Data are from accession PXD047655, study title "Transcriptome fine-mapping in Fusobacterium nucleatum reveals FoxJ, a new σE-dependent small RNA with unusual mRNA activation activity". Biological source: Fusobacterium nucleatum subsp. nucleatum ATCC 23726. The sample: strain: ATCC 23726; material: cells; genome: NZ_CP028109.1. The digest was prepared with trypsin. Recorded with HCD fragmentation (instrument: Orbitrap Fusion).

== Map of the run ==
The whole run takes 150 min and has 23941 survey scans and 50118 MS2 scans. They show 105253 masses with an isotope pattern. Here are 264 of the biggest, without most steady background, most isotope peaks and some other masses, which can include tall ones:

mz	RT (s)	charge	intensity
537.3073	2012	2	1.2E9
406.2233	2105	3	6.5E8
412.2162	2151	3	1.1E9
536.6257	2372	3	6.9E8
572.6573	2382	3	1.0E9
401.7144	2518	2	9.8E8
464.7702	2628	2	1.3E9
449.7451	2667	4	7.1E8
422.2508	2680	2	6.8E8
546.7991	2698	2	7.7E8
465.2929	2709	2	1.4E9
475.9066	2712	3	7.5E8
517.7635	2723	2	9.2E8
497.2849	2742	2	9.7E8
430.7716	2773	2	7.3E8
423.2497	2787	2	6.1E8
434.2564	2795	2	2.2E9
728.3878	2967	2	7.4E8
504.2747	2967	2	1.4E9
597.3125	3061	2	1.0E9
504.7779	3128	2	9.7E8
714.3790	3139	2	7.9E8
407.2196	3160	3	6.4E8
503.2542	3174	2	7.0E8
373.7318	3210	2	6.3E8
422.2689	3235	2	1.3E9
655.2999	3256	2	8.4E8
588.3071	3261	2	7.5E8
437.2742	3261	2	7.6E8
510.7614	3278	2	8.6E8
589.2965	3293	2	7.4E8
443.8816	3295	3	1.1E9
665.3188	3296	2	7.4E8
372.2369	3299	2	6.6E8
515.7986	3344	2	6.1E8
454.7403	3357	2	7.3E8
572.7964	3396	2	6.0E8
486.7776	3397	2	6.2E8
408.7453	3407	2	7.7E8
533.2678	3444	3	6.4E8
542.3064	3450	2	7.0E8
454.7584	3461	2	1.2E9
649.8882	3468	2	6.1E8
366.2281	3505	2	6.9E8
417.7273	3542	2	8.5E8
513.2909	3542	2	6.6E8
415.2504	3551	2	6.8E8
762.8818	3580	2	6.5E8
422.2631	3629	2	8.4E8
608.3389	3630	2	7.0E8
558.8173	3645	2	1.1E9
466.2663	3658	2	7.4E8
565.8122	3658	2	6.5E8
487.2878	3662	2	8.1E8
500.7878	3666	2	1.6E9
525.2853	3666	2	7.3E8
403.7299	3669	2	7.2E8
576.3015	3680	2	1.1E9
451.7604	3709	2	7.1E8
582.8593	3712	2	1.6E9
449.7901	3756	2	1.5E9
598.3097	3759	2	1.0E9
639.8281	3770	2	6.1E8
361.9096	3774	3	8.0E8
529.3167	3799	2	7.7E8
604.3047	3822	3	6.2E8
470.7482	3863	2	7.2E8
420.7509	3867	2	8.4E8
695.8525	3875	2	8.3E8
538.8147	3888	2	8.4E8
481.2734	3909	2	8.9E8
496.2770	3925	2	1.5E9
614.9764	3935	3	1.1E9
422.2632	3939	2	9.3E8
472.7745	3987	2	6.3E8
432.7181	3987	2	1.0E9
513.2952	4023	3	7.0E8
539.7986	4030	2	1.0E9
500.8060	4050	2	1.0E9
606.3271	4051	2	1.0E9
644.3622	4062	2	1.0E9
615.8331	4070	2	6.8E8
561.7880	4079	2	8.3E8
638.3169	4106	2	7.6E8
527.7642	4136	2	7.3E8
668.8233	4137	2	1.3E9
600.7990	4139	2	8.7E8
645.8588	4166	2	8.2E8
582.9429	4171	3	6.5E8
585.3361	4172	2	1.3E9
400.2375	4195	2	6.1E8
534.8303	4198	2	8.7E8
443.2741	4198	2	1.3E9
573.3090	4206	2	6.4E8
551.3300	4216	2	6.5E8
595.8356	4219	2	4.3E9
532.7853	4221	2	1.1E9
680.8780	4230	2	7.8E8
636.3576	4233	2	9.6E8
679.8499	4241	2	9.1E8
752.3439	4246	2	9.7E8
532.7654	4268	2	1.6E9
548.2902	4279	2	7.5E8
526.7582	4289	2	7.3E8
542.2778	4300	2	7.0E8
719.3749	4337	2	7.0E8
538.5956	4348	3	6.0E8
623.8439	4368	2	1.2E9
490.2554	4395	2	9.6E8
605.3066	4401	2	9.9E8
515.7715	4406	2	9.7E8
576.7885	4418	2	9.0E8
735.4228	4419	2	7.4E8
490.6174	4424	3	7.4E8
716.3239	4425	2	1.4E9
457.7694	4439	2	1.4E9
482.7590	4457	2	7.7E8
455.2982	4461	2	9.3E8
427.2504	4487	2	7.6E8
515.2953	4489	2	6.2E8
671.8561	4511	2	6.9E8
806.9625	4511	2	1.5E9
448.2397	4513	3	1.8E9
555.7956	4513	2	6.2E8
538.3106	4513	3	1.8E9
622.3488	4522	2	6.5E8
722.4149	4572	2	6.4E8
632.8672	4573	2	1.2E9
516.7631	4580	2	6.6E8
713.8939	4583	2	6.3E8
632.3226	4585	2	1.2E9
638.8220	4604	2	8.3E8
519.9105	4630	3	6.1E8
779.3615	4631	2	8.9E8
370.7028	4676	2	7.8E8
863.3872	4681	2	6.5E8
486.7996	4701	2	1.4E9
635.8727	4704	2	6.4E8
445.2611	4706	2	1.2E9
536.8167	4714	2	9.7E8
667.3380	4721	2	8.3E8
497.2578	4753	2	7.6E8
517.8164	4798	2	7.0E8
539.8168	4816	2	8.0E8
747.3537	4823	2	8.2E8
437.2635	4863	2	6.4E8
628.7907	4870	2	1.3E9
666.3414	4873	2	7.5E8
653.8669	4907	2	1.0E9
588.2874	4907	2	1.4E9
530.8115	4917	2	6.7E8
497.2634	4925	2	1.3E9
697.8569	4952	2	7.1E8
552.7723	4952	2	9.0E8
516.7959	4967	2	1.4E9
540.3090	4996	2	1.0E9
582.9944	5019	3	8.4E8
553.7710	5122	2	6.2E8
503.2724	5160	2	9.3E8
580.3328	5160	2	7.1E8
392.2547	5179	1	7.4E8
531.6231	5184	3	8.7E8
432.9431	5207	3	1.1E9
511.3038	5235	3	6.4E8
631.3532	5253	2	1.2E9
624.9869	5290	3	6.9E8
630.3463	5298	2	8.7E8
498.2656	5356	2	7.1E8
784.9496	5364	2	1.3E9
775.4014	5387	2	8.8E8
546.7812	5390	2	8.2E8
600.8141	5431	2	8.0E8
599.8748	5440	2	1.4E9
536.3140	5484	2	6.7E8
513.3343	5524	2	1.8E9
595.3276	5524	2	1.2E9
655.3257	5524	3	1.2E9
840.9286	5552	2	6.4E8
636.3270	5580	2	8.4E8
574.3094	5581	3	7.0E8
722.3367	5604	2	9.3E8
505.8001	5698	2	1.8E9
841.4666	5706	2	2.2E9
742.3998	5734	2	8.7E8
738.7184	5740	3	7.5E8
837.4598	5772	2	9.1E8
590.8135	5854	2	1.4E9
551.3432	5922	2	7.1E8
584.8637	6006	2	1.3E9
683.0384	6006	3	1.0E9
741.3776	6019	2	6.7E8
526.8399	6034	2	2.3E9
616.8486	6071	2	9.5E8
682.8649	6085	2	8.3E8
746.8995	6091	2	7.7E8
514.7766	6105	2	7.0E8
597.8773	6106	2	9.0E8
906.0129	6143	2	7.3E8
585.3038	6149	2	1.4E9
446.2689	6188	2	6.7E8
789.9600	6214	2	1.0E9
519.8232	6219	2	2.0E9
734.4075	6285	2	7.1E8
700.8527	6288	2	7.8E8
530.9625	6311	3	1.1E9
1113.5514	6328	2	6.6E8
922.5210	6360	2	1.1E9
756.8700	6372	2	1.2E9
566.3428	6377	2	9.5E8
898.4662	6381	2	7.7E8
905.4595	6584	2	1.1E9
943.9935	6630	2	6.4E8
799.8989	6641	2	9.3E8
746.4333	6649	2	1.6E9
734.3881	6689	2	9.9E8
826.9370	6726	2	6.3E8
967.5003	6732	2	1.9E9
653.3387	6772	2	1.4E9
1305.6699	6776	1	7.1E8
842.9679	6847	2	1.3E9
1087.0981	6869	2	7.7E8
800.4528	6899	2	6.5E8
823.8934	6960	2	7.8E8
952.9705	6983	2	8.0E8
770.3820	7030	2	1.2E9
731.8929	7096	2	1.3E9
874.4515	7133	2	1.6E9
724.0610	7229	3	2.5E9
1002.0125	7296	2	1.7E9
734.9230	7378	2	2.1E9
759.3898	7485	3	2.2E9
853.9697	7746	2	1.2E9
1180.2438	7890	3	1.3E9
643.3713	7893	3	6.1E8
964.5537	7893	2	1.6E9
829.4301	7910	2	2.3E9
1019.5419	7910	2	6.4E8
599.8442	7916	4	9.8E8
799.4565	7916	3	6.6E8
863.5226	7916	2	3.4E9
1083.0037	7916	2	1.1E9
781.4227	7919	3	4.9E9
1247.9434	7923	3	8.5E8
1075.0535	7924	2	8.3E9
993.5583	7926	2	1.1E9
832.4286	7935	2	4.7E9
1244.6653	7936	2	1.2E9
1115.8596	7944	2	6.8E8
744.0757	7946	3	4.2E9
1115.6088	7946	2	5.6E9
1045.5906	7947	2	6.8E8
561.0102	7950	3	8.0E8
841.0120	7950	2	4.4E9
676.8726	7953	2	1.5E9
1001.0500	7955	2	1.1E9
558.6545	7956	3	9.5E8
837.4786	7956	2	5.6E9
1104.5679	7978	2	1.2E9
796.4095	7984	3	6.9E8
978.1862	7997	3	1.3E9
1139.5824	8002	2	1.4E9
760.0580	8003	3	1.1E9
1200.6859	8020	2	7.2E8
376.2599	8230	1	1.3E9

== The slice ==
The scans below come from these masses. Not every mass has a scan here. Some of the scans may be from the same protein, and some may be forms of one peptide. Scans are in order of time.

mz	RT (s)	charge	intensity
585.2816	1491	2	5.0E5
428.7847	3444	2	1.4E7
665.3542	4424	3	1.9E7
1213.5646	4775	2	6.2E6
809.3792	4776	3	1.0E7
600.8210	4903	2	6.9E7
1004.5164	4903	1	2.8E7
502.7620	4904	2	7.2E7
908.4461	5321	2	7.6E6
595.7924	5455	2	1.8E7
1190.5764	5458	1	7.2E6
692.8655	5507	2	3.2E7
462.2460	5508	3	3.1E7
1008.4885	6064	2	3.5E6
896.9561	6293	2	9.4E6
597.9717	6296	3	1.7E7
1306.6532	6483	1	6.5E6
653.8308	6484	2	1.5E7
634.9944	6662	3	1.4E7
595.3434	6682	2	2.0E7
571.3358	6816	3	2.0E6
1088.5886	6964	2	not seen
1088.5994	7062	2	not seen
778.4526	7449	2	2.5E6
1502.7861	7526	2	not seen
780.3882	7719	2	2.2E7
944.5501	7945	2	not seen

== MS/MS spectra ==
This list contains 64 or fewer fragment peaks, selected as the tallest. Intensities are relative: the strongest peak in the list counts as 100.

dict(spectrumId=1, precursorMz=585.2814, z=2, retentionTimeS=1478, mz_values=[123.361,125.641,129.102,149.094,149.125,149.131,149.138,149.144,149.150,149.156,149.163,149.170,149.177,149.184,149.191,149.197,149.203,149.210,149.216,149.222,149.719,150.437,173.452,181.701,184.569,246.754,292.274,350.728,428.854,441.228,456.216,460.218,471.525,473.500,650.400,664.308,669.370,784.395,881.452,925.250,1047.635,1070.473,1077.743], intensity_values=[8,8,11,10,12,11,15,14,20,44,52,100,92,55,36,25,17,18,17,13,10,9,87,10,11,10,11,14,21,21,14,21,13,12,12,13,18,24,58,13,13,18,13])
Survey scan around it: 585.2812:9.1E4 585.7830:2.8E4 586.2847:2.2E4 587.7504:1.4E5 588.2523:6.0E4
Peak assignments: 669.37 y6 | 784.40 y7 +D | 881.45 y8 +P | 441.23 y8 2+ | 129.10 y1-H2O
Putative IDs:
  SSNPDSLNHAK, probability 0.75
  another sequence or form, probability 0.25
Source protein: NH(3)-dependent NAD(+) synthetase (nadE, Q8REA7), if the peptide is right

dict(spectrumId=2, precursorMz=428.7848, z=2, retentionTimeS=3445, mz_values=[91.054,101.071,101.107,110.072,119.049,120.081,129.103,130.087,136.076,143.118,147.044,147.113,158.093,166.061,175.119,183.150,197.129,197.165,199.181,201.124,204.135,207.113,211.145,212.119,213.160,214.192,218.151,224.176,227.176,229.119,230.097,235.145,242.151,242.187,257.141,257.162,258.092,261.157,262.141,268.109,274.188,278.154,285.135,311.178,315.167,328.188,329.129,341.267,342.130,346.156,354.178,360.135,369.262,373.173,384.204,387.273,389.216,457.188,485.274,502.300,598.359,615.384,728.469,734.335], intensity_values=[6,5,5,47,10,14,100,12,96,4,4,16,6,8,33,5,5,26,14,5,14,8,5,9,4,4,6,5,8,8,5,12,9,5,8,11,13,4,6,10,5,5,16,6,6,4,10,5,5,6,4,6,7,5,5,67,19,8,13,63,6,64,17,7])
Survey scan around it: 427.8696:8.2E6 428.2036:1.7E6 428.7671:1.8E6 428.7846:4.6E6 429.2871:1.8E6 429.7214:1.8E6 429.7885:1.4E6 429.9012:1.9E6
Peak assignments: 261.16 y2 +KN | 389.22 y3 +Q | 502.30 y4 +L | 615.38 y5 +L | 728.47 y6 +L | 242.19 b2 +KL | 485.27 y4-NH3 | 598.36 y5-NH3 | 224.18 b2-H2O | 101.11 a1 | 214.19 a2 | 101.07 imm(Q)
Putative IDs:
  KLLLQKN, probability 0.85
  IKLDIVR, probability 0.10
Source protein: Cytoplasmic protein (HMPREF0397_0268, D5RAN3)

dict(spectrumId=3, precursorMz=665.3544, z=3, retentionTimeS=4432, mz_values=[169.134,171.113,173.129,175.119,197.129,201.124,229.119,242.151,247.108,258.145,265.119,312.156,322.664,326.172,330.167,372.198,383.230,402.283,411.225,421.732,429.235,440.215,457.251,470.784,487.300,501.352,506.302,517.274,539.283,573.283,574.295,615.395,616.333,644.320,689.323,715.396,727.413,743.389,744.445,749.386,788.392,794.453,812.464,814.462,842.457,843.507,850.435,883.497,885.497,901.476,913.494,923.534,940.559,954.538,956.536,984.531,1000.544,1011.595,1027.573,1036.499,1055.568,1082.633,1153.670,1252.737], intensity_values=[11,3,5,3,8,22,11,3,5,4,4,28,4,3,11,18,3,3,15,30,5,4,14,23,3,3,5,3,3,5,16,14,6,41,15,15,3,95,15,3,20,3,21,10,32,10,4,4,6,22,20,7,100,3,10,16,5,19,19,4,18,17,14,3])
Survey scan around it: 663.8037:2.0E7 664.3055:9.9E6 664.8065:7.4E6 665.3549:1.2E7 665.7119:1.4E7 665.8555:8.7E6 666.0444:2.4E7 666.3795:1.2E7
Peak assignments: -
Putative IDs: unidentified

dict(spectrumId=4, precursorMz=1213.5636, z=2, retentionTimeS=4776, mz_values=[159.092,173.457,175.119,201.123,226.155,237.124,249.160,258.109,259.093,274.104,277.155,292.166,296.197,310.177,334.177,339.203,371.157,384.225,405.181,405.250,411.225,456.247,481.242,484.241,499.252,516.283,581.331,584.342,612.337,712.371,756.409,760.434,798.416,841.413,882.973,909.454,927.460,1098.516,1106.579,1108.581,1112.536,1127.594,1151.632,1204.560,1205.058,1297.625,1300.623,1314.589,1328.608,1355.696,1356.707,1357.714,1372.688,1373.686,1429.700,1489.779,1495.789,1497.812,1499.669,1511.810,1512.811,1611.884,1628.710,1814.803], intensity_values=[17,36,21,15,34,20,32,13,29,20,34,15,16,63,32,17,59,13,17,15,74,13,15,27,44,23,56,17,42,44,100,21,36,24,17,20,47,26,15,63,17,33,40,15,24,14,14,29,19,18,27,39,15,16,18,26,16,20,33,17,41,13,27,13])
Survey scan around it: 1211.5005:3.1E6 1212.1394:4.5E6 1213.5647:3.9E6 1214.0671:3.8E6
Peak assignments: 310.18 y2 +YK | 411.23 y3 +T | 581.33 y5 +GL | 712.37 y6 +M | 841.41 y7 +E | 1098.52 y9 +EQ | 1314.59 y11 +TD | 1499.67 y13 +GQ | 1628.71 y14 +E | 1814.80 y15 +W | 226.16 b2 +KP | 384.23 b4 +SA | 499.25 b5 +D | 612.34 b6 +L | 798.42 b7 +W | 927.46 b8 +E | 1112.54 b10 +GQ | 1328.61 b12 +TD | 292.17 y2-H2O | 481.24 b5-H2O | 909.45 b8-H2O | 584.34 a6 | 1300.62 a12 | 1204.56 p-H2O 2+ | 1205.06 p-NH3 2+ | 258.11 int(EQ) | 274.10 int(SAD) | 371.16 int(PSAD) | 484.24 int(PSADL) | 159.09 imm(W)
Putative IDs:
  KPSADLWEGQTDEQEMGLTYK, probability 0.99
Source protein: NH(3)-dependent NAD(+) synthetase (nadE, Q8REA7)

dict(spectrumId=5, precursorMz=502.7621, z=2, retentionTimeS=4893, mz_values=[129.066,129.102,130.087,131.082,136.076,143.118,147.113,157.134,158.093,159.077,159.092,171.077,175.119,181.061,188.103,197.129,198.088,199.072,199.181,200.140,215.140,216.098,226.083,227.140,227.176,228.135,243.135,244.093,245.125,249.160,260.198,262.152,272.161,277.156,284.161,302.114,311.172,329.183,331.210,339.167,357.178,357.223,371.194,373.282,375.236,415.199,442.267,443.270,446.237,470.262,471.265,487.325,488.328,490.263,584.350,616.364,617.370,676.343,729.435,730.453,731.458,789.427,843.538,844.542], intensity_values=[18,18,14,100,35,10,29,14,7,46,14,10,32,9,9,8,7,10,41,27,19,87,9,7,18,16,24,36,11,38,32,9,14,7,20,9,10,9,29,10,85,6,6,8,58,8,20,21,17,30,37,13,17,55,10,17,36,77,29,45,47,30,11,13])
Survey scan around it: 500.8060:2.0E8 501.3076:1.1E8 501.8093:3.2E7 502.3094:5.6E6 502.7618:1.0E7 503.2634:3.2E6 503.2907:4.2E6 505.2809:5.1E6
Peak assignments: 175.12 y1 +R | 262.15 y2 +S | 375.24 y3 +L | 490.26 y4 +D | 676.34 y5 +W | 789.43 y6 +I | 216.10 b2 +TN | 329.18 b3 +I | 158.09 y1-NH3 | 245.13 y2-NH3 | 357.22 y3-H2O | 198.09 b2-H2O | 199.07 b2-NH3 | 311.17 b3-H2O | 188.10 a2 | 415.20 int(IWD) | 159.09 imm(W)
Putative IDs:
  TNIWDLSR, probability 0.99
Source protein: NH(3)-dependent NAD(+) synthetase (nadE, Q8REA7)

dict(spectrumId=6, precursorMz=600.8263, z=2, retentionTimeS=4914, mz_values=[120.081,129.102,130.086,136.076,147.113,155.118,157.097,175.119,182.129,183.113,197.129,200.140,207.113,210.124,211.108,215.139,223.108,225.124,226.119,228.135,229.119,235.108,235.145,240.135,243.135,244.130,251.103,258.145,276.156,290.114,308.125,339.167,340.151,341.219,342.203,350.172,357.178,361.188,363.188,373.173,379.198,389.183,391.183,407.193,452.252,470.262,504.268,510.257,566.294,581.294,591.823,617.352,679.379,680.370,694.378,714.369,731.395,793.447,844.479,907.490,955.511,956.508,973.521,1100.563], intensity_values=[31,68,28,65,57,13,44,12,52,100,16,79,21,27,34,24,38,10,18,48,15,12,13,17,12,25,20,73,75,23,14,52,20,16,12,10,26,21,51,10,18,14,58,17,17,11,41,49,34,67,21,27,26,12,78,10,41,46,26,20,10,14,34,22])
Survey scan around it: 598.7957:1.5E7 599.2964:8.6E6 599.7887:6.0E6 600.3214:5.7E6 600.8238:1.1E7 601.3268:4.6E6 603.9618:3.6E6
Peak assignments: 147.11 y1 +K | 276.16 y2 +E | 391.18 y3 +D | 504.27 y4 +L | 617.35 y5 +L | 731.40 y6 +N | 844.48 y7 +L | 973.52 y8 +E | 228.14 b2 +QV | 357.18 b3 +E | 470.26 b4 +L | 129.10 y1-H2O | 130.09 y1-NH3 | 258.15 y2-H2O | 373.17 y3-H2O | 714.37 y6-NH3 | 955.51 y8-H2O | 210.12 b2-H2O | 211.11 b2-NH3 | 339.17 b3-H2O | 340.15 b3-NH3 | 452.25 b4-H2O | 566.29 b5-H2O | 679.38 b6-H2O | 793.45 b7-NH3 | 907.49 b8-H2O | 200.14 a2 | 591.82 p-H2O 2+ | 215.14 int(EL-CO) | 225.12 int(EL-H2O) | 229.12 int(VE) | 243.14 int(EL) | 341.22 int(LNL) | 342.20 int(VEL)
Putative IDs:
  QVELNLLDEK, probability 0.99
Source protein: Receptor family ligand-binding protein (HMPREF0397_0475, D5RB90)
Probable second peptide in the scan: VGSYVLAFSEK [z=2] - 157.10 b2 | 244.13 b3 | 363.19 y3 | 407.19 b4 | 510.26 y4 | 581.29 y5 | 694.38 y6 | 956.51 y8 | 1100.56 y10

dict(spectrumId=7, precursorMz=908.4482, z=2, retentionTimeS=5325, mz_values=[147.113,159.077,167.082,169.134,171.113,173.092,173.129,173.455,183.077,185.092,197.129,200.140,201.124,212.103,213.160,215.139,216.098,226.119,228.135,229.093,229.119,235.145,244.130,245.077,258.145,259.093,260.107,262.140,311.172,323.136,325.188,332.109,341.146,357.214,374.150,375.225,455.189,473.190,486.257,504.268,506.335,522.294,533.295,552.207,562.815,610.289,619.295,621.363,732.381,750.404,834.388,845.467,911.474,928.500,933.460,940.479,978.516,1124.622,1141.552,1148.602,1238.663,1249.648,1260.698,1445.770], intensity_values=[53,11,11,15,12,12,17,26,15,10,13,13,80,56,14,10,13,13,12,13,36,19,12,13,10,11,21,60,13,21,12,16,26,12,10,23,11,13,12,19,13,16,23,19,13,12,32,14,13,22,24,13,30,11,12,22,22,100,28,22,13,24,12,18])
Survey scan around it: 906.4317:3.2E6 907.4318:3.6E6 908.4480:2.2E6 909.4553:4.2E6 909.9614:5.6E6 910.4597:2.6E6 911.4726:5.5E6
Peak assignments: 147.11 y1 +K | 375.23 y3 +EV | 522.29 y4 +F | 940.48 y8 | 1141.55 y10 +NS | 357.21 y3-H2O | 235.15 a2
Putative IDs:
  VYSPN[Deamidated]INSPSAYFEVK, probability 0.35
  VYSPNINSPSAYFEVK isolated at M+1, probability 0.25
  MEERMSNLRFFVEK, probability 0.10
  another sequence or form, probability 0.30
Source protein: DNA-directed DNA polymerase (dnaE, D5RAV6), if the peptide is right

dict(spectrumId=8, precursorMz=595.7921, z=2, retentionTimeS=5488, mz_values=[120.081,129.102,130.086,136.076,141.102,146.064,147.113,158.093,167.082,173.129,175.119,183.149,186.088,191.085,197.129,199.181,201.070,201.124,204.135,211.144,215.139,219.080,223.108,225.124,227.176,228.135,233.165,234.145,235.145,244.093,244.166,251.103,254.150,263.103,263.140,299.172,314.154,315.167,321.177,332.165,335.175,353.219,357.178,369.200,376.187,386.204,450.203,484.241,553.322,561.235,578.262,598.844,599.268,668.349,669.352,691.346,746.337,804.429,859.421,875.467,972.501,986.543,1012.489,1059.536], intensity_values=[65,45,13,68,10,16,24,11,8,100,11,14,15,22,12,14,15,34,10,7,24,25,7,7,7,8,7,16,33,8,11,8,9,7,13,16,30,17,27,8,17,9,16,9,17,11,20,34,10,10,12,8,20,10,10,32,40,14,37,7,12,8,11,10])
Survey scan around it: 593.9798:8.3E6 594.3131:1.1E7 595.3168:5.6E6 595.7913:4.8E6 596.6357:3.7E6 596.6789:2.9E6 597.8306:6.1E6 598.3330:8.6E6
Peak assignments: 147.11 y1 +K | 234.15 y2 +S | 321.18 y3 +S | 484.24 y4 +Y | 599.27 y5 +D | 746.34 y6 +F | 859.42 y7 +L | 972.50 y8 +I | 1059.54 y9 +S | 219.08 b2 +MS | 332.17 b3 +I | 129.10 y1-H2O | 130.09 y1-NH3 | 201.07 b2-H2O | 314.15 b3-H2O | 191.09 a2 | 376.19 int(LFD) | 120.08 imm(F) | 136.08 imm(Y)
Putative IDs:
  MSILFDYSSK, probability 0.99
Source protein: NH(3)-dependent NAD(+) synthetase (nadE, Q8REA7)

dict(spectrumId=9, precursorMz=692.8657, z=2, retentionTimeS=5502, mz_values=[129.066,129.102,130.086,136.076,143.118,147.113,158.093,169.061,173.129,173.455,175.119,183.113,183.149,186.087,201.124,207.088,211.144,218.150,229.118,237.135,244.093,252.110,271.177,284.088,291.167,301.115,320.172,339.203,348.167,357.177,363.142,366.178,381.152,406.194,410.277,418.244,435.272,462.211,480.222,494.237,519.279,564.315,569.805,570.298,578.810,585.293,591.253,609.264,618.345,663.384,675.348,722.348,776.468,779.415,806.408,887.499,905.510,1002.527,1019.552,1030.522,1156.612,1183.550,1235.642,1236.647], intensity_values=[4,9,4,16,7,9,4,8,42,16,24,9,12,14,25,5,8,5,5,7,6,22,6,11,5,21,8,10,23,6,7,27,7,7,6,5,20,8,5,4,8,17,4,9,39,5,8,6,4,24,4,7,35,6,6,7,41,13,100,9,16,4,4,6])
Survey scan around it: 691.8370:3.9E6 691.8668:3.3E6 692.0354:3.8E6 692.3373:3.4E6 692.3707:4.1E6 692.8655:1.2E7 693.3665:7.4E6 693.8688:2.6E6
Peak assignments: 175.12 y1 +R | 435.27 y3 +FL | 564.32 y4 +E | 663.38 y5 +V | 776.47 y6 +L | 905.51 y7 +E | 1019.55 y8 +N | 1156.61 y9 +H | 578.81 y9 2+ | 229.12 b2 +EV | 366.18 b3 +H | 480.22 b4 +N | 609.26 b5 +E | 722.35 b6 +L | 158.09 y1-NH3 | 271.18 y2-NH3 | 418.24 y3-NH3 | 887.50 y7-H2O | 1002.53 y8-NH3 | 569.81 y9-H2O 2+ | 570.30 y9-NH3 2+ | 348.17 b3-H2O | 462.21 b4-H2O | 591.25 b5-H2O | 201.12 a2 | 237.14 int(VH) | 244.09 int(NE) | 252.11 int(HN) | 357.18 int(NEL) | 363.14 int(HNE-H2O) | 381.15 int(HNE) | 494.24 int(HNEL)
Putative IDs:
  EVHNELVEFLR, probability 0.99
Source protein: NH(3)-dependent NAD(+) synthetase (nadE, Q8REA7)
Probable second peptide in the scan: SINGGFGMVLDGSK [z=2] - 147.11 y1 | 291.17 y3 | 406.19 y4 | 519.28 y5 | 618.35 y6 | 806.41 y8

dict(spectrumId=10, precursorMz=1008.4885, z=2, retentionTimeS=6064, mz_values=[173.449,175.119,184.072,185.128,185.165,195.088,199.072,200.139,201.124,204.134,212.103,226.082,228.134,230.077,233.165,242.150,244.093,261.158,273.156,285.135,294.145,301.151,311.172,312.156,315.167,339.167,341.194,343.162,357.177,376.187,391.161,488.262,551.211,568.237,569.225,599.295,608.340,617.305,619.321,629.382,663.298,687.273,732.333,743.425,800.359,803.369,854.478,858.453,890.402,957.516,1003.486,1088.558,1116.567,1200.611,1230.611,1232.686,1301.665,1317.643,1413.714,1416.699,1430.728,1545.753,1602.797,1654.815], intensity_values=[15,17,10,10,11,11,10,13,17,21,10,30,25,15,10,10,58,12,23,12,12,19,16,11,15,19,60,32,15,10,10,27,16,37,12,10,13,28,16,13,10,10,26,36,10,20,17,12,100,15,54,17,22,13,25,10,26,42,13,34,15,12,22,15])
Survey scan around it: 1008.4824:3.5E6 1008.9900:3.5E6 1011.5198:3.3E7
Peak assignments: 204.13 y2 +GK | 341.19 y3 +H | 488.26 y4 +F | 617.31 y5 +E | 732.33 y6 +D | 803.37 y7 +A | 890.40 y8 +S | 1003.49 y9 +I | 1116.57 y10 +L | 1230.61 y11 +N | 1317.64 y12 +S | 1430.73 y13 +L | 1545.75 y14 +D | 244.09 b2 +EN | 357.18 b3 +L | 599.30 y5-H2O | 1413.71 y13-NH3 | 226.08 b2-H2O | 339.17 b3-H2O | 568.24 b5-H2O | 569.23 b5-NH3 | 195.09 int(HG) | 200.14 int(NL-CO) | 201.12 int(LS) | 228.13 int(NL) | 230.08 int(ND) | 285.14 int(FH) | 315.17 int(LSN) | 343.16 int(LND)
Putative IDs:
  ENLNDLSNLISADEFHGK, probability 0.99
Source protein: PF03932 family protein CutC (cutC, D5RD77)

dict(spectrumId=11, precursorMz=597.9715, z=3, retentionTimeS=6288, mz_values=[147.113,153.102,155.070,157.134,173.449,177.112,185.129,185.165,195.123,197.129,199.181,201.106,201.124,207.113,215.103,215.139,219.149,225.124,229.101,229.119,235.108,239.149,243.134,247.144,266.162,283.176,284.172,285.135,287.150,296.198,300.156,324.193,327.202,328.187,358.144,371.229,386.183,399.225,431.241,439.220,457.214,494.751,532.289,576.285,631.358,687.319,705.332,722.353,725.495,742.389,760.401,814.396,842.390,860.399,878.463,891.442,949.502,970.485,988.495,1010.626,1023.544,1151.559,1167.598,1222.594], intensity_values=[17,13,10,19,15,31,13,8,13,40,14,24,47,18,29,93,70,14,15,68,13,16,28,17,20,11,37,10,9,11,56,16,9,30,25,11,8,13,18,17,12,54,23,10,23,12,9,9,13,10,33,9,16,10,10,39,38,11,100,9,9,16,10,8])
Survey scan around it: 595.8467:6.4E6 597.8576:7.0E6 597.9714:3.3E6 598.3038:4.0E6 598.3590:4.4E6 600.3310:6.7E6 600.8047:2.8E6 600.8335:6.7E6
Peak assignments: 147.11 y1 +K | 284.17 y2 +H | 431.24 y3 +F | 532.29 y4 +T | 631.36 y5 +V | 760.40 y6 +E | 891.44 y7 +M | 988.50 y8 +P | 494.75 y8 2+ | 1151.56 y9 +Y | 576.29 y9 2+ | 1222.59 y10 +A | 243.13 b2 +EL | 266.16 y2-H2O | 742.39 y6-H2O | 970.49 y8-H2O | 225.12 b2-H2O | 324.19 b3-H2O | 439.22 b4-H2O | 814.40 b14-H2O 2+ | 215.14 a2 | 157.13 int(LA-CO) | 185.13 int(LA) | 201.11 int(PM-CO) | 201.12 int(VT) | 207.11 int(AY-CO) | 215.10 int(VD) | 229.10 int(PM) | 229.12 int(DL) | 235.11 int(AY) | 285.14 int(FH) | 300.16 int(DLA) | 328.19 int(LVD) | 358.14 int(PME) | 386.18 int(TFH) | 399.23 int(VDLA) | 457.21 int(PMEV) | 705.33 int(PMEVTF)
Putative IDs:
  ELVDLAYPMEVTFHK, probability 0.99
Source protein: PF03932 family protein CutC (cutC, D5RD77)

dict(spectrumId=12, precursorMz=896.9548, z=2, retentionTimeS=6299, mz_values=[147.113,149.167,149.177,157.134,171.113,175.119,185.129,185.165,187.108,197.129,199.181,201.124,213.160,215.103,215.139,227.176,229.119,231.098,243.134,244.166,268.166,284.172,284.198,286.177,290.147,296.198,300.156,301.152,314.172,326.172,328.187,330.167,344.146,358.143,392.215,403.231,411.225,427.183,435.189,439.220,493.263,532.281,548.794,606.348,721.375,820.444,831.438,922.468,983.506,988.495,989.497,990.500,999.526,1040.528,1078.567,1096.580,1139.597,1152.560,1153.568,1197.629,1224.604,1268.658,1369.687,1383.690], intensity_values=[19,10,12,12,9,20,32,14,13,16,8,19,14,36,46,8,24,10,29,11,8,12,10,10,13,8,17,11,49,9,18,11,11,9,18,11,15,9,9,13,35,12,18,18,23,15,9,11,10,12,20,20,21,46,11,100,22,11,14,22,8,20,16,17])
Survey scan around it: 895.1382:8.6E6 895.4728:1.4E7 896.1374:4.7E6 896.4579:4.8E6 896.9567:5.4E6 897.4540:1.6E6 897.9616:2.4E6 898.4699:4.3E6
Peak assignments: 147.11 y1 +K | 284.17 y2 +H | 988.50 y8 | 243.13 b2 +EL | 439.22 b4-H2O | 215.14 a2 | 989.50 y8 M+1 | 990.50 y8 M+2
Putative IDs:
  ELVDLAYPMEVTFHK isolated at M+1, probability 0.60
  another sequence or form, probability 0.40
Source protein: PF03932 family protein CutC (cutC, D5RD77), if the peptide is right

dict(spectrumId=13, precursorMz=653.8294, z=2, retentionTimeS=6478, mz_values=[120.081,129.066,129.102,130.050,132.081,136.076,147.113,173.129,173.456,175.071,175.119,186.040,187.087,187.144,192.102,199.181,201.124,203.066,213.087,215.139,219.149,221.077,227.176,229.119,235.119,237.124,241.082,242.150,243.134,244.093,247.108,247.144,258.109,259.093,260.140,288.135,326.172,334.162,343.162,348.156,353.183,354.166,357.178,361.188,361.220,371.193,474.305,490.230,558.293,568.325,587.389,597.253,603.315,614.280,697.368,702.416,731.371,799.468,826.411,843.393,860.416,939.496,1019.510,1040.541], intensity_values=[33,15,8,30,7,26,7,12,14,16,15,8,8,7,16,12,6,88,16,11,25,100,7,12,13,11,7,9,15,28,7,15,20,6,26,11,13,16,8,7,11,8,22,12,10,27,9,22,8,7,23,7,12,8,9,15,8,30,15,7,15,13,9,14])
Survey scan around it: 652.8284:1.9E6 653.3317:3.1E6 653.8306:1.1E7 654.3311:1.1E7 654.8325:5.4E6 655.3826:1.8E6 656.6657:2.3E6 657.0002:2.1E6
Peak assignments: 175.12 y1 +R | 568.33 y4 +FVF | 697.37 y5 +E | 826.41 y6 +E | 939.50 y7 +L | 1040.54 y8 +T | 247.11 b2-H2O | 348.16 b3-H2O | 237.12 a2 | 120.08 imm(F) | 136.08 imm(Y)
Putative IDs:
  YTTLEEFVFR isolated at M+2, probability 0.95
Source protein: DNA-directed DNA polymerase (dnaE, D5RAV6)

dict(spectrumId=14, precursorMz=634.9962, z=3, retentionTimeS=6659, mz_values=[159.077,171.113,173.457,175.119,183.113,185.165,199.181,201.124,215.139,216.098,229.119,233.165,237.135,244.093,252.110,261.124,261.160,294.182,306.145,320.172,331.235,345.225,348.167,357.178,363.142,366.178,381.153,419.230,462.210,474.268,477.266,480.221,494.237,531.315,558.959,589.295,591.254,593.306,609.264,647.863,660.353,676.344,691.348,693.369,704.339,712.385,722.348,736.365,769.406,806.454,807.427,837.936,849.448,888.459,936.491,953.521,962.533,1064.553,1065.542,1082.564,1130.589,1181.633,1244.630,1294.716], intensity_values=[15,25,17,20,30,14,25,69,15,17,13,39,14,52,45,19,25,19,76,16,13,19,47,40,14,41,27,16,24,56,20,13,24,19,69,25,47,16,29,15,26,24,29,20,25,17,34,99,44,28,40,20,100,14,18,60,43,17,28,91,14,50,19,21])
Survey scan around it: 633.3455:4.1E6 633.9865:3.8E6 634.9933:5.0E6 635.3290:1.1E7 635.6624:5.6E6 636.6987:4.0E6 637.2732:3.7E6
Compared with scan 9, the neutral mass is about 518.25 Da heavier. Shared peaks include scan 9's b2, b3, b4, b5 and b6. Moved by the same mass: scan 9's y1 to 693.37 (y5 here), y3 to 953.52 (y7 here), y4 to 1082.56 (y8 here), y5 to 1181.63 (y9 here), y6 to 1294.72 (y10 here).
Peak assignments: 294.18 y2 +FK | 693.37 y5 +REN | 806.45 y6 +L | 953.52 y7 +F | 477.27 y7 2+ | 1082.56 y8 +E | 1181.63 y9 +V | 1294.72 y10 +L | 647.86 y10 2+ | 712.39 y11 2+ +E | 769.41 y12 2+ +N | 837.94 y13 2+ +H | 558.96 y13 3+ | 229.12 b2 +EV | 366.18 b3 +H | 480.22 b4 +N | 609.26 b5 +E | 722.35 b6 +L | 676.34 y5-NH3 | 936.49 y7-NH3 | 1064.55 y8-H2O | 1065.54 y8-NH3 | 348.17 b3-H2O | 462.21 b4-H2O | 591.25 b5-H2O | 704.34 b6-H2O | 201.12 a2 | 216.10 int(NE-CO) | 233.17 int(FL-CO) | 237.14 int(VH) | 244.09 int(NE) | 252.11 int(HN) | 261.16 int(FL) | 357.18 int(NEL) | 363.14 int(HNE-H2O) | 381.15 int(HNE) | 494.24 int(HNEL)
Putative IDs:
  EVHNELVEFLRENFK, probability 0.99
Source protein: NH(3)-dependent NAD(+) synthetase (nadE, Q8REA7)

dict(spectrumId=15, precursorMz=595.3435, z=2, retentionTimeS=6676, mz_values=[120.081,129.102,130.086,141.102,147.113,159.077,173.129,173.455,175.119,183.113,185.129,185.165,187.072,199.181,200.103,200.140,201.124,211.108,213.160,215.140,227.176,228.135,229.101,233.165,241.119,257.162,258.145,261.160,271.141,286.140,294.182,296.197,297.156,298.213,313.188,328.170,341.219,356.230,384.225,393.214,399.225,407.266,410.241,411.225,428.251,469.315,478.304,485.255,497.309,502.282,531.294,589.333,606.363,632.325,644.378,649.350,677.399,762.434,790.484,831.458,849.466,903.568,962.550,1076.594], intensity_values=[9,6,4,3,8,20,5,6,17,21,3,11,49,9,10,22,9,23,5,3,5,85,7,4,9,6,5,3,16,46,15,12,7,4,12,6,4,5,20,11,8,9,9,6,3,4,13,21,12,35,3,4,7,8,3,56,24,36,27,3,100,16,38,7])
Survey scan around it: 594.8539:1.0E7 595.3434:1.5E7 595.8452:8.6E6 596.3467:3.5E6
Peak assignments: 175.12 y1 +R | 502.28 y4 +PMV | 649.35 y5 +F | 762.43 y6 +I | 849.47 y7 +S | 962.55 y8 +I | 1076.59 y9 +N | 228.14 b2 +LN | 341.22 b3 +I | 428.25 b4 +S | 257.16 y2-NH3 | 485.26 y4-NH3 | 632.33 y5-NH3 | 831.46 y7-H2O | 211.11 b2-NH3 | 410.24 b4-H2O | 411.23 b4-NH3 | 200.14 a2 | 173.13 int(IS-CO) | 183.11 int(IS-H2O) | 201.12 int(IS) | 229.10 int(PM) | 233.17 int(IF-CO) | 261.16 int(IF) | 328.17 int(PMV) | 120.08 imm(F)
Putative IDs:
  LNISIFPMVR, probability 0.99
Source protein: PF03932 family protein CutC (cutC, D5RD77)
Probable second peptide in the scan: DAVIIAQALFK [z=2] - 147.11 y1 | 187.07 b2 | 286.14 b3 | 294.18 y2 | 399.23 b4 | 407.27 y3 | 478.30 y4 | 606.36 y5 | 677.40 y6 | 790.48 y7 | 903.57 y8

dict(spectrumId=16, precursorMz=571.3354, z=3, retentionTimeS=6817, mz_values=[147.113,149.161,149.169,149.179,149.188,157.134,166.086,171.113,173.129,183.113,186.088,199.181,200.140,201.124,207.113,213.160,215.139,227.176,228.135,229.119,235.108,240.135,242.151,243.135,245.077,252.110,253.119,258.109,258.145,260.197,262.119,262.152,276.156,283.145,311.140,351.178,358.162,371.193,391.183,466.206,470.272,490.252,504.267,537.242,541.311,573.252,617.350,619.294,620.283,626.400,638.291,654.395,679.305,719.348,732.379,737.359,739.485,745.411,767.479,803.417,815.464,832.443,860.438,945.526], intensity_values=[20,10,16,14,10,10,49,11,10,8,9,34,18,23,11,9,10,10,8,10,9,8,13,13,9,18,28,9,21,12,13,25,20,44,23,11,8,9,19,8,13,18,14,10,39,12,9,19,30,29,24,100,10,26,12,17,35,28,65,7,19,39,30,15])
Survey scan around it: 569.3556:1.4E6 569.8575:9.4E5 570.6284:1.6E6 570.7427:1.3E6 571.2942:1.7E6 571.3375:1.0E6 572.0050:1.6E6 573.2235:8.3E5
Peak assignments: 147.11 y1 +K | 260.20 y2 +I | 504.27 y4 +DE | 617.35 y5 +L | 745.41 y7 +GA | 832.44 y8 +S | 945.53 y9 +L | 470.27 b4 | 541.31 b5 +A | 654.40 b6 +L | 767.48 b7 +I | 262.15 b5-H2O 2+ | 626.40 a6 | 739.49 a7 | 240.14 int(LSG-H2O) | 242.15 int(GAL) | 258.15 int(LSG) | 358.16 int(LDE)
Putative IDs:
  RALEALILSGALDEIK, probability 0.99
Source protein: DNA-directed DNA polymerase (dnaE, D5RAV6)
Probable second peptide in the scan: GGHVDATVLGALEVDEK [z=3] - 252.11 b3 | 276.16 y2 | 351.18 b4 | 391.18 y3 | 466.21 b5 | 490.25 y4 | 537.24 b6 | 619.29 y5 | 638.29 b7 | 732.38 y6 | 737.36 b8 | 803.42 y7 | 860.44 y8

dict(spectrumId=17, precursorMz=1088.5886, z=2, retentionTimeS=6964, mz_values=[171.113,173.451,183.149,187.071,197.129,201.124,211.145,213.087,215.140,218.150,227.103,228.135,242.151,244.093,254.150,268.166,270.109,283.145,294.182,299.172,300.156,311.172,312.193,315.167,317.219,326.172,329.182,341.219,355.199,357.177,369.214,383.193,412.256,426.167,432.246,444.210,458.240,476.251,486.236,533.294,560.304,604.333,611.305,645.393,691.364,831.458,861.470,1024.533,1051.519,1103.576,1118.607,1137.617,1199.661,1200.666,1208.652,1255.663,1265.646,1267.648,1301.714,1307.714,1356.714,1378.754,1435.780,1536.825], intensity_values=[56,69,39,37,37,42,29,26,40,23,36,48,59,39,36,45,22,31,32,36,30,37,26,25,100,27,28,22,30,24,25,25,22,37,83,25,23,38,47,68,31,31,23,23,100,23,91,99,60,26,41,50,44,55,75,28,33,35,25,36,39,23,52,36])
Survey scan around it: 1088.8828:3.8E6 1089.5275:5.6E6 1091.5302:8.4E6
Peak assignments: 317.22 y3 +GLK | 432.25 y4 +N[Deamidated] | 533.29 y5 +T | 604.33 y6 +A | 691.36 y7 +S | 861.47 y9 +GI | 1024.53 y10 +Y | 1137.62 y11 +I | 1208.65 y12 +A | 1307.71 y13 +V | 1378.75 y14 +A | 1435.78 y15 +G | 1536.83 y16 +T | 171.11 b2 +IG | 242.15 b3 +A | 560.30 y11-H2O 2+ | 228.14 int(GAV) | 268.17 int(GPL) | 294.18 int(PLT-H2O) | 299.17 int(GAVA) | 312.19 int(PLT) | 329.18 int(TGAV) | 369.21 int(GPLT)
Putative IDs:
  IGAMGPLTGAVAIYGISATN[Deamidated]GLK, probability 0.99
Source protein: Receptor family ligand-binding protein (HMPREF0397_0475, D5RB90)

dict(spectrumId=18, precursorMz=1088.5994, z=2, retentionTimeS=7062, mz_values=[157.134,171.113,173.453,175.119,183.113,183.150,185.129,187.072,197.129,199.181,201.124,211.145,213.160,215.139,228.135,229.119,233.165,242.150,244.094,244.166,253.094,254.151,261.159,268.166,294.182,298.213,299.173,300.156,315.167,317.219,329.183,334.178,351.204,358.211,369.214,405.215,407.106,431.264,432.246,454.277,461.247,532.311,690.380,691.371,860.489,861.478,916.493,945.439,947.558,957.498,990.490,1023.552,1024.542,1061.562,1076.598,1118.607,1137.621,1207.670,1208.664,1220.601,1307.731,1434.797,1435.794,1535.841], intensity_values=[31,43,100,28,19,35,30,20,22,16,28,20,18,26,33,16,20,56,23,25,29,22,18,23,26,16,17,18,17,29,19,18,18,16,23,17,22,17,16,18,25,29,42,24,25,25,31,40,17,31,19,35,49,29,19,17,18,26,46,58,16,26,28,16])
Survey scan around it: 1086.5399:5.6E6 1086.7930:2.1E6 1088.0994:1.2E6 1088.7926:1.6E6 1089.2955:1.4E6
Peak assignments: 317.22 y3 +GLK | 431.26 y4 +N | 532.31 y5 +T | 690.38 y7 +SA | 860.49 y9 +GI | 1023.55 y10 +Y | 1207.67 y12 +AI | 1434.80 y15 +GAV | 1535.84 y16 +T | 171.11 b2 +IG | 242.15 b3 +A | 228.14 int(GAV) | 268.17 int(GPL) | 299.17 int(GAVA) | 329.18 int(TGAV) | 334.18 int(IYG) | 369.21 int(GPLT) | 405.22 int(AIYG) | 1208.66 y12 M+1 | 1435.79 y15 M+1
Putative IDs:
  IGAMGPLTGAVAIYGISATNGLK isolated at M+1, probability 0.99
Source protein: Receptor family ligand-binding protein (HMPREF0397_0475, D5RB90)

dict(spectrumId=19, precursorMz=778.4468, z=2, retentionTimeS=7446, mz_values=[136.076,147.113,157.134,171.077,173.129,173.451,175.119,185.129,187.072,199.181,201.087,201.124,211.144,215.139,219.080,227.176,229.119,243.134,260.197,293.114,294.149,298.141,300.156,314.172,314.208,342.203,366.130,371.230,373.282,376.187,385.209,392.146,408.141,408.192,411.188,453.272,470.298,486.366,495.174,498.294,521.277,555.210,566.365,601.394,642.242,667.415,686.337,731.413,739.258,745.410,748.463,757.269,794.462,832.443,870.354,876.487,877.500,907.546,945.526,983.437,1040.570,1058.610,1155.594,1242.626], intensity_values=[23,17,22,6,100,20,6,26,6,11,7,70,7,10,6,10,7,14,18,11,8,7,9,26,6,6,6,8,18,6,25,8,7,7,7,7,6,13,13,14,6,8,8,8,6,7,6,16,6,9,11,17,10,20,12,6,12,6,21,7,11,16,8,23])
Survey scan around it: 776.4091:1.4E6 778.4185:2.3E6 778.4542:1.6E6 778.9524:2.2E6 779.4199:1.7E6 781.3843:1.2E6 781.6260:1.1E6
Compared with scan 16, this peptide measures about 156.11 Da lighter. Recurring here: that scan's y1, y2, y7, y8 and y9. Shifted by that mass: scan 16's b4 to 314.17 (b3 here), b5 to 385.21 (b4 here), b6 to 498.29 (b5 here).
Peak assignments: 147.11 y1 +K | 260.20 y2 +I | 745.41 y7 | 832.44 y8 +S | 945.53 y9 +L | 1058.61 y10 +I | 185.13 b2 +AL | 314.17 b3 +E | 385.21 b4 +A | 498.29 b5 +L | 371.23 y3-H2O | 157.13 a2 | 470.30 a5 | 300.16 int(ALD)
Putative IDs:
  ALEALILSGALDEIK, probability 0.90
Source protein: DNA-directed DNA polymerase (dnaE, D5RAV6)
Probable second peptide in the scan: SLISDYEFDILLK [z=2] - 201.12 b2 | 314.21 b3 | 373.28 y3 | 486.37 y4 | 601.39 y5 | 748.46 y6 | 877.50 y7 | 1040.57 y8 | 1155.59 y9 | 1242.63 y10

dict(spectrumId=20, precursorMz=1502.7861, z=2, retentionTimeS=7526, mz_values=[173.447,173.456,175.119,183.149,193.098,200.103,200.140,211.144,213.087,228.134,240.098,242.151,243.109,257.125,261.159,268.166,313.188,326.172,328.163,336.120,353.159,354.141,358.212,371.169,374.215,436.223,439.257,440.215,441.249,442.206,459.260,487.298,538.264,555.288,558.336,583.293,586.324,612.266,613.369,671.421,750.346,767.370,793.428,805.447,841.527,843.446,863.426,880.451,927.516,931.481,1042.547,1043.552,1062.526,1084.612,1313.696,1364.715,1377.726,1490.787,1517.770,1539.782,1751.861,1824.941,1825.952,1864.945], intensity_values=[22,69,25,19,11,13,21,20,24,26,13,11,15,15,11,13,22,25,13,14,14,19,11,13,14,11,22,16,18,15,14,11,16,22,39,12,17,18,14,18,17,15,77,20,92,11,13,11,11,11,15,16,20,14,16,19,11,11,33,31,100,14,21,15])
Peak assignments: 175.12 y1 +R | 374.22 y3 +QA | 487.30 y4 +I | 558.34 y5 +A | 671.42 y6 +I | 841.53 y8 +GL | 1084.61 y10 +QD | 1539.78 y13 +YYE | 1751.86 y15 +PD | 1864.95 y16 +I | 313.19 b3 +IAQ | 441.25 b4 +Q | 555.29 b5 +N | 767.37 b7 +PD | 880.45 b8 +I | 538.26 b5-NH3 | 750.35 b7-NH3 | 863.43 b8-NH3 | 326.17 int(PDI) | 328.16 int(AQQ) | 358.21 int(FIP) | 371.17 int(QQN) | 439.26 int(PDIL) | 440.22 int(NPDI) | 442.21 int(AQQN) | 586.32 int(PDILF)
Putative IDs:
  IAQQNPDILFIPDYYEQDGLIAIQAR, probability 0.90
Source protein: Receptor family ligand-binding protein (HMPREF0397_0475, D5RB90)

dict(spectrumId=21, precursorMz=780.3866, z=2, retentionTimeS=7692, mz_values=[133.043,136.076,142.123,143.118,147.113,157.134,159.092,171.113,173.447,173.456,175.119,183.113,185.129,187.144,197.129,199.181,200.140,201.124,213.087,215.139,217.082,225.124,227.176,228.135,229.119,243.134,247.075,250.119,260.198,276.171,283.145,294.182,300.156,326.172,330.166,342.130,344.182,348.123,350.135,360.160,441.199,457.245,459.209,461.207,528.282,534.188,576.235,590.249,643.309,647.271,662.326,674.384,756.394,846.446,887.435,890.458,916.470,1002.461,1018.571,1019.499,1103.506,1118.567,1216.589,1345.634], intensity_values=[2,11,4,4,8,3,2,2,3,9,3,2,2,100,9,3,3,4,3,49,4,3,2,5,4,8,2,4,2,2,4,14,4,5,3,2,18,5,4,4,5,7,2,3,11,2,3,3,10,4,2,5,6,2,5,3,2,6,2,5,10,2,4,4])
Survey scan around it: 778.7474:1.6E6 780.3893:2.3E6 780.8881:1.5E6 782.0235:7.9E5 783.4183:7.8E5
Peak assignments: 147.11 y1 +K | 294.18 y2 +F | 457.25 y3 +Y | 528.28 y4 +A | 643.31 y5 +D | 756.39 y6 +I | 887.44 y7 +M | 1002.46 y8 +D | 1103.51 y9 +T | 1216.59 y10 +I | 1345.63 y11 +E | 215.14 b2 +TI | 344.18 b3 +E | 276.17 y2-H2O | 197.13 b2-H2O | 326.17 b3-H2O | 187.14 a2 | 201.12 int(ID-CO) | 217.08 int(TD) | 225.12 int(IE-H2O) | 229.12 int(ID) | 243.13 int(IE) | 247.08 int(DM) | 300.16 int(IDA) | 330.17 int(ITD) | 348.12 int(TDM) | 350.14 int(DAY) | 360.16 int(DMI) | 459.21 int(EITD) | 461.21 int(ITDM) | 136.08 imm(Y)
Putative IDs:
  TIEITDMIDAYFK, probability 0.99
Source protein: NH(3)-dependent NAD(+) synthetase (nadE, Q8REA7)

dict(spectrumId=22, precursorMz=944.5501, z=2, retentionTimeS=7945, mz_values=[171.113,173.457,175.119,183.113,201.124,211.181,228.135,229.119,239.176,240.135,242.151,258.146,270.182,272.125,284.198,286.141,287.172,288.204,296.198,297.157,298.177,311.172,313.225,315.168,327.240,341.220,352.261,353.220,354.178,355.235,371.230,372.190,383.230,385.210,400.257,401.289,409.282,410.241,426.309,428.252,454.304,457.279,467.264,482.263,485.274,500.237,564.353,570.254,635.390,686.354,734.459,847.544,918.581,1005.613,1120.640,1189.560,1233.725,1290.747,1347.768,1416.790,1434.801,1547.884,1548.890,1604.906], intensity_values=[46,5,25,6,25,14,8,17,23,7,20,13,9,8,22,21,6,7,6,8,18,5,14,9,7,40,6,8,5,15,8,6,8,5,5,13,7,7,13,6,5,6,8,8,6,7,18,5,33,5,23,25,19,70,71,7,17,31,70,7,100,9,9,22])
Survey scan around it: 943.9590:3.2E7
Peak assignments: 175.12 y1 +R | 288.20 y2 +L | 401.29 y3 +L | 564.35 y4 +Y | 635.39 y5 +A | 734.46 y6 +V | 847.54 y7 +L | 918.58 y8 +A | 1005.61 y9 +S | 1120.64 y10 +D | 1233.73 y11 +I | 1290.75 y12 +G | 1347.77 y13 +G | 1434.80 y14 +S | 1547.88 y15 +L | 1604.91 y16 +G | 171.11 b2 +AV | 284.20 b3 +L | 341.22 b4 +G | 454.30 b5 +L | 1416.79 y14-H2O | 313.23 a4 | 426.31 a5 | 183.11 int(LS-H2O) | 201.12 int(LS) | 228.14 int(GGI) | 240.14 int(GLS-H2O) | 258.15 int(GLS) | 270.18 int(VLG) | 315.17 int(GLSG) | 355.24 int(ALVA) | 371.23 int(LGLS) | 1548.89 y15 M+1
Putative IDs:
  AVLGLSGGIDSALVAYLLR, probability 0.99
Source protein: NH(3)-dependent NAD(+) synthetase (nadE, Q8REA7)
Probable second peptide in the scan: DLGVDVVLEC[Carbamidomethyl]TGFFTSK [z=2] - 229.12 b2 | 286.14 b3 | 385.21 b4 | 482.26 y4 | 500.24 b5 | 686.35 y6 | 1189.56 y10

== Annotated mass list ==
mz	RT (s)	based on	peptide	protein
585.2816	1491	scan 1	SSNPDSLNHAK (uncertain)	nadE, if the peptide is right
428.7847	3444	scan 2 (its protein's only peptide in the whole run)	KLLLQKN	Cytoplasmic protein (D5RAN3) (rests on one peptide)
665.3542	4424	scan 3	no label	-
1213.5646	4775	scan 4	KPSADLWEGQTDEQEMGLTYK	nadE
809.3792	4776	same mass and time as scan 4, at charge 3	KPSADLWEGQTDEQEMGLTYK	nadE
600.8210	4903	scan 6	QVELNLLDEK	Receptor family ligand-binding protein (D5RB90)
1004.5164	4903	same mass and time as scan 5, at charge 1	TNIWDLSR	nadE
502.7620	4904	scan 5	TNIWDLSR	nadE
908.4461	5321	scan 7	VYSPN[Deamidated]INSPSAYFEVK (only a guess)	dnaE, if the peptide is right
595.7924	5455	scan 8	MSILFDYSSK	nadE
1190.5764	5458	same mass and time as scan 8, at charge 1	MSILFDYSSK	nadE
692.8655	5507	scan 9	EVHNELVEFLR	nadE
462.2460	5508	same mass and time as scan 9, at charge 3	EVHNELVEFLR	nadE
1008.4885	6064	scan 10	ENLNDLSNLISADEFHGK	cutC
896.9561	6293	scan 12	ELVDLAYPMEVTFHK isolated at M+1 (uncertain)	cutC, if the peptide is right
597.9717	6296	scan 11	ELVDLAYPMEVTFHK	cutC
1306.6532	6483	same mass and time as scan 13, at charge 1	YTTLEEFVFR isolated at M+2	dnaE
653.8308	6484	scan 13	YTTLEEFVFR isolated at M+2	dnaE
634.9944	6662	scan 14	EVHNELVEFLRENFK	nadE
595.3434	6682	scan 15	LNISIFPMVR	cutC
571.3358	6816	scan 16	RALEALILSGALDEIK	dnaE
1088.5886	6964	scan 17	IGAMGPLTGAVAIYGISATN[Deamidated]GLK	Receptor family ligand-binding protein (D5RB90)
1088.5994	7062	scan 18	IGAMGPLTGAVAIYGISATNGLK isolated at M+1	Receptor family ligand-binding protein (D5RB90)
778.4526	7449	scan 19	ALEALILSGALDEIK	dnaE
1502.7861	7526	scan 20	IAQQNPDILFIPDYYEQDGLIAIQAR	Receptor family ligand-binding protein (D5RB90)
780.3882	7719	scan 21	TIEITDMIDAYFK	nadE
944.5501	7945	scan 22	AVLGLSGGIDSALVAYLLR	nadE

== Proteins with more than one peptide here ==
- Scans 4, 5, 8, 9, 14, 21 and 22: 7 peptides of NH(3)-dependent NAD(+) synthetase (nadE, Q8REA7). These scans cover residues 10-24, 31-49, 88-100, 119-128, 166-173 and 185-205 of its 258 residues. Scan 1 may belong here too.
- Scans 6, 17, 18 and 20: 3 peptides of Receptor family ligand-binding protein (HMPREF0397_0475, D5RB90). These scans cover residues 37-59, 75-84 and 221-246 of its 383 residues.
- Scans 10, 11 and 15: 3 peptides of PF03932 family protein CutC (cutC, D5RD77). These scans cover residues 49-58, 107-121 and 182-199 of its 202 residues. Scan 12 may belong here too.
- Scans 13, 16 and 19: 3 peptides of DNA-directed DNA polymerase (dnaE, D5RAV6). These scans cover residues 840-849 and 858-873 of its 1133 residues. Scan 7 may belong here too.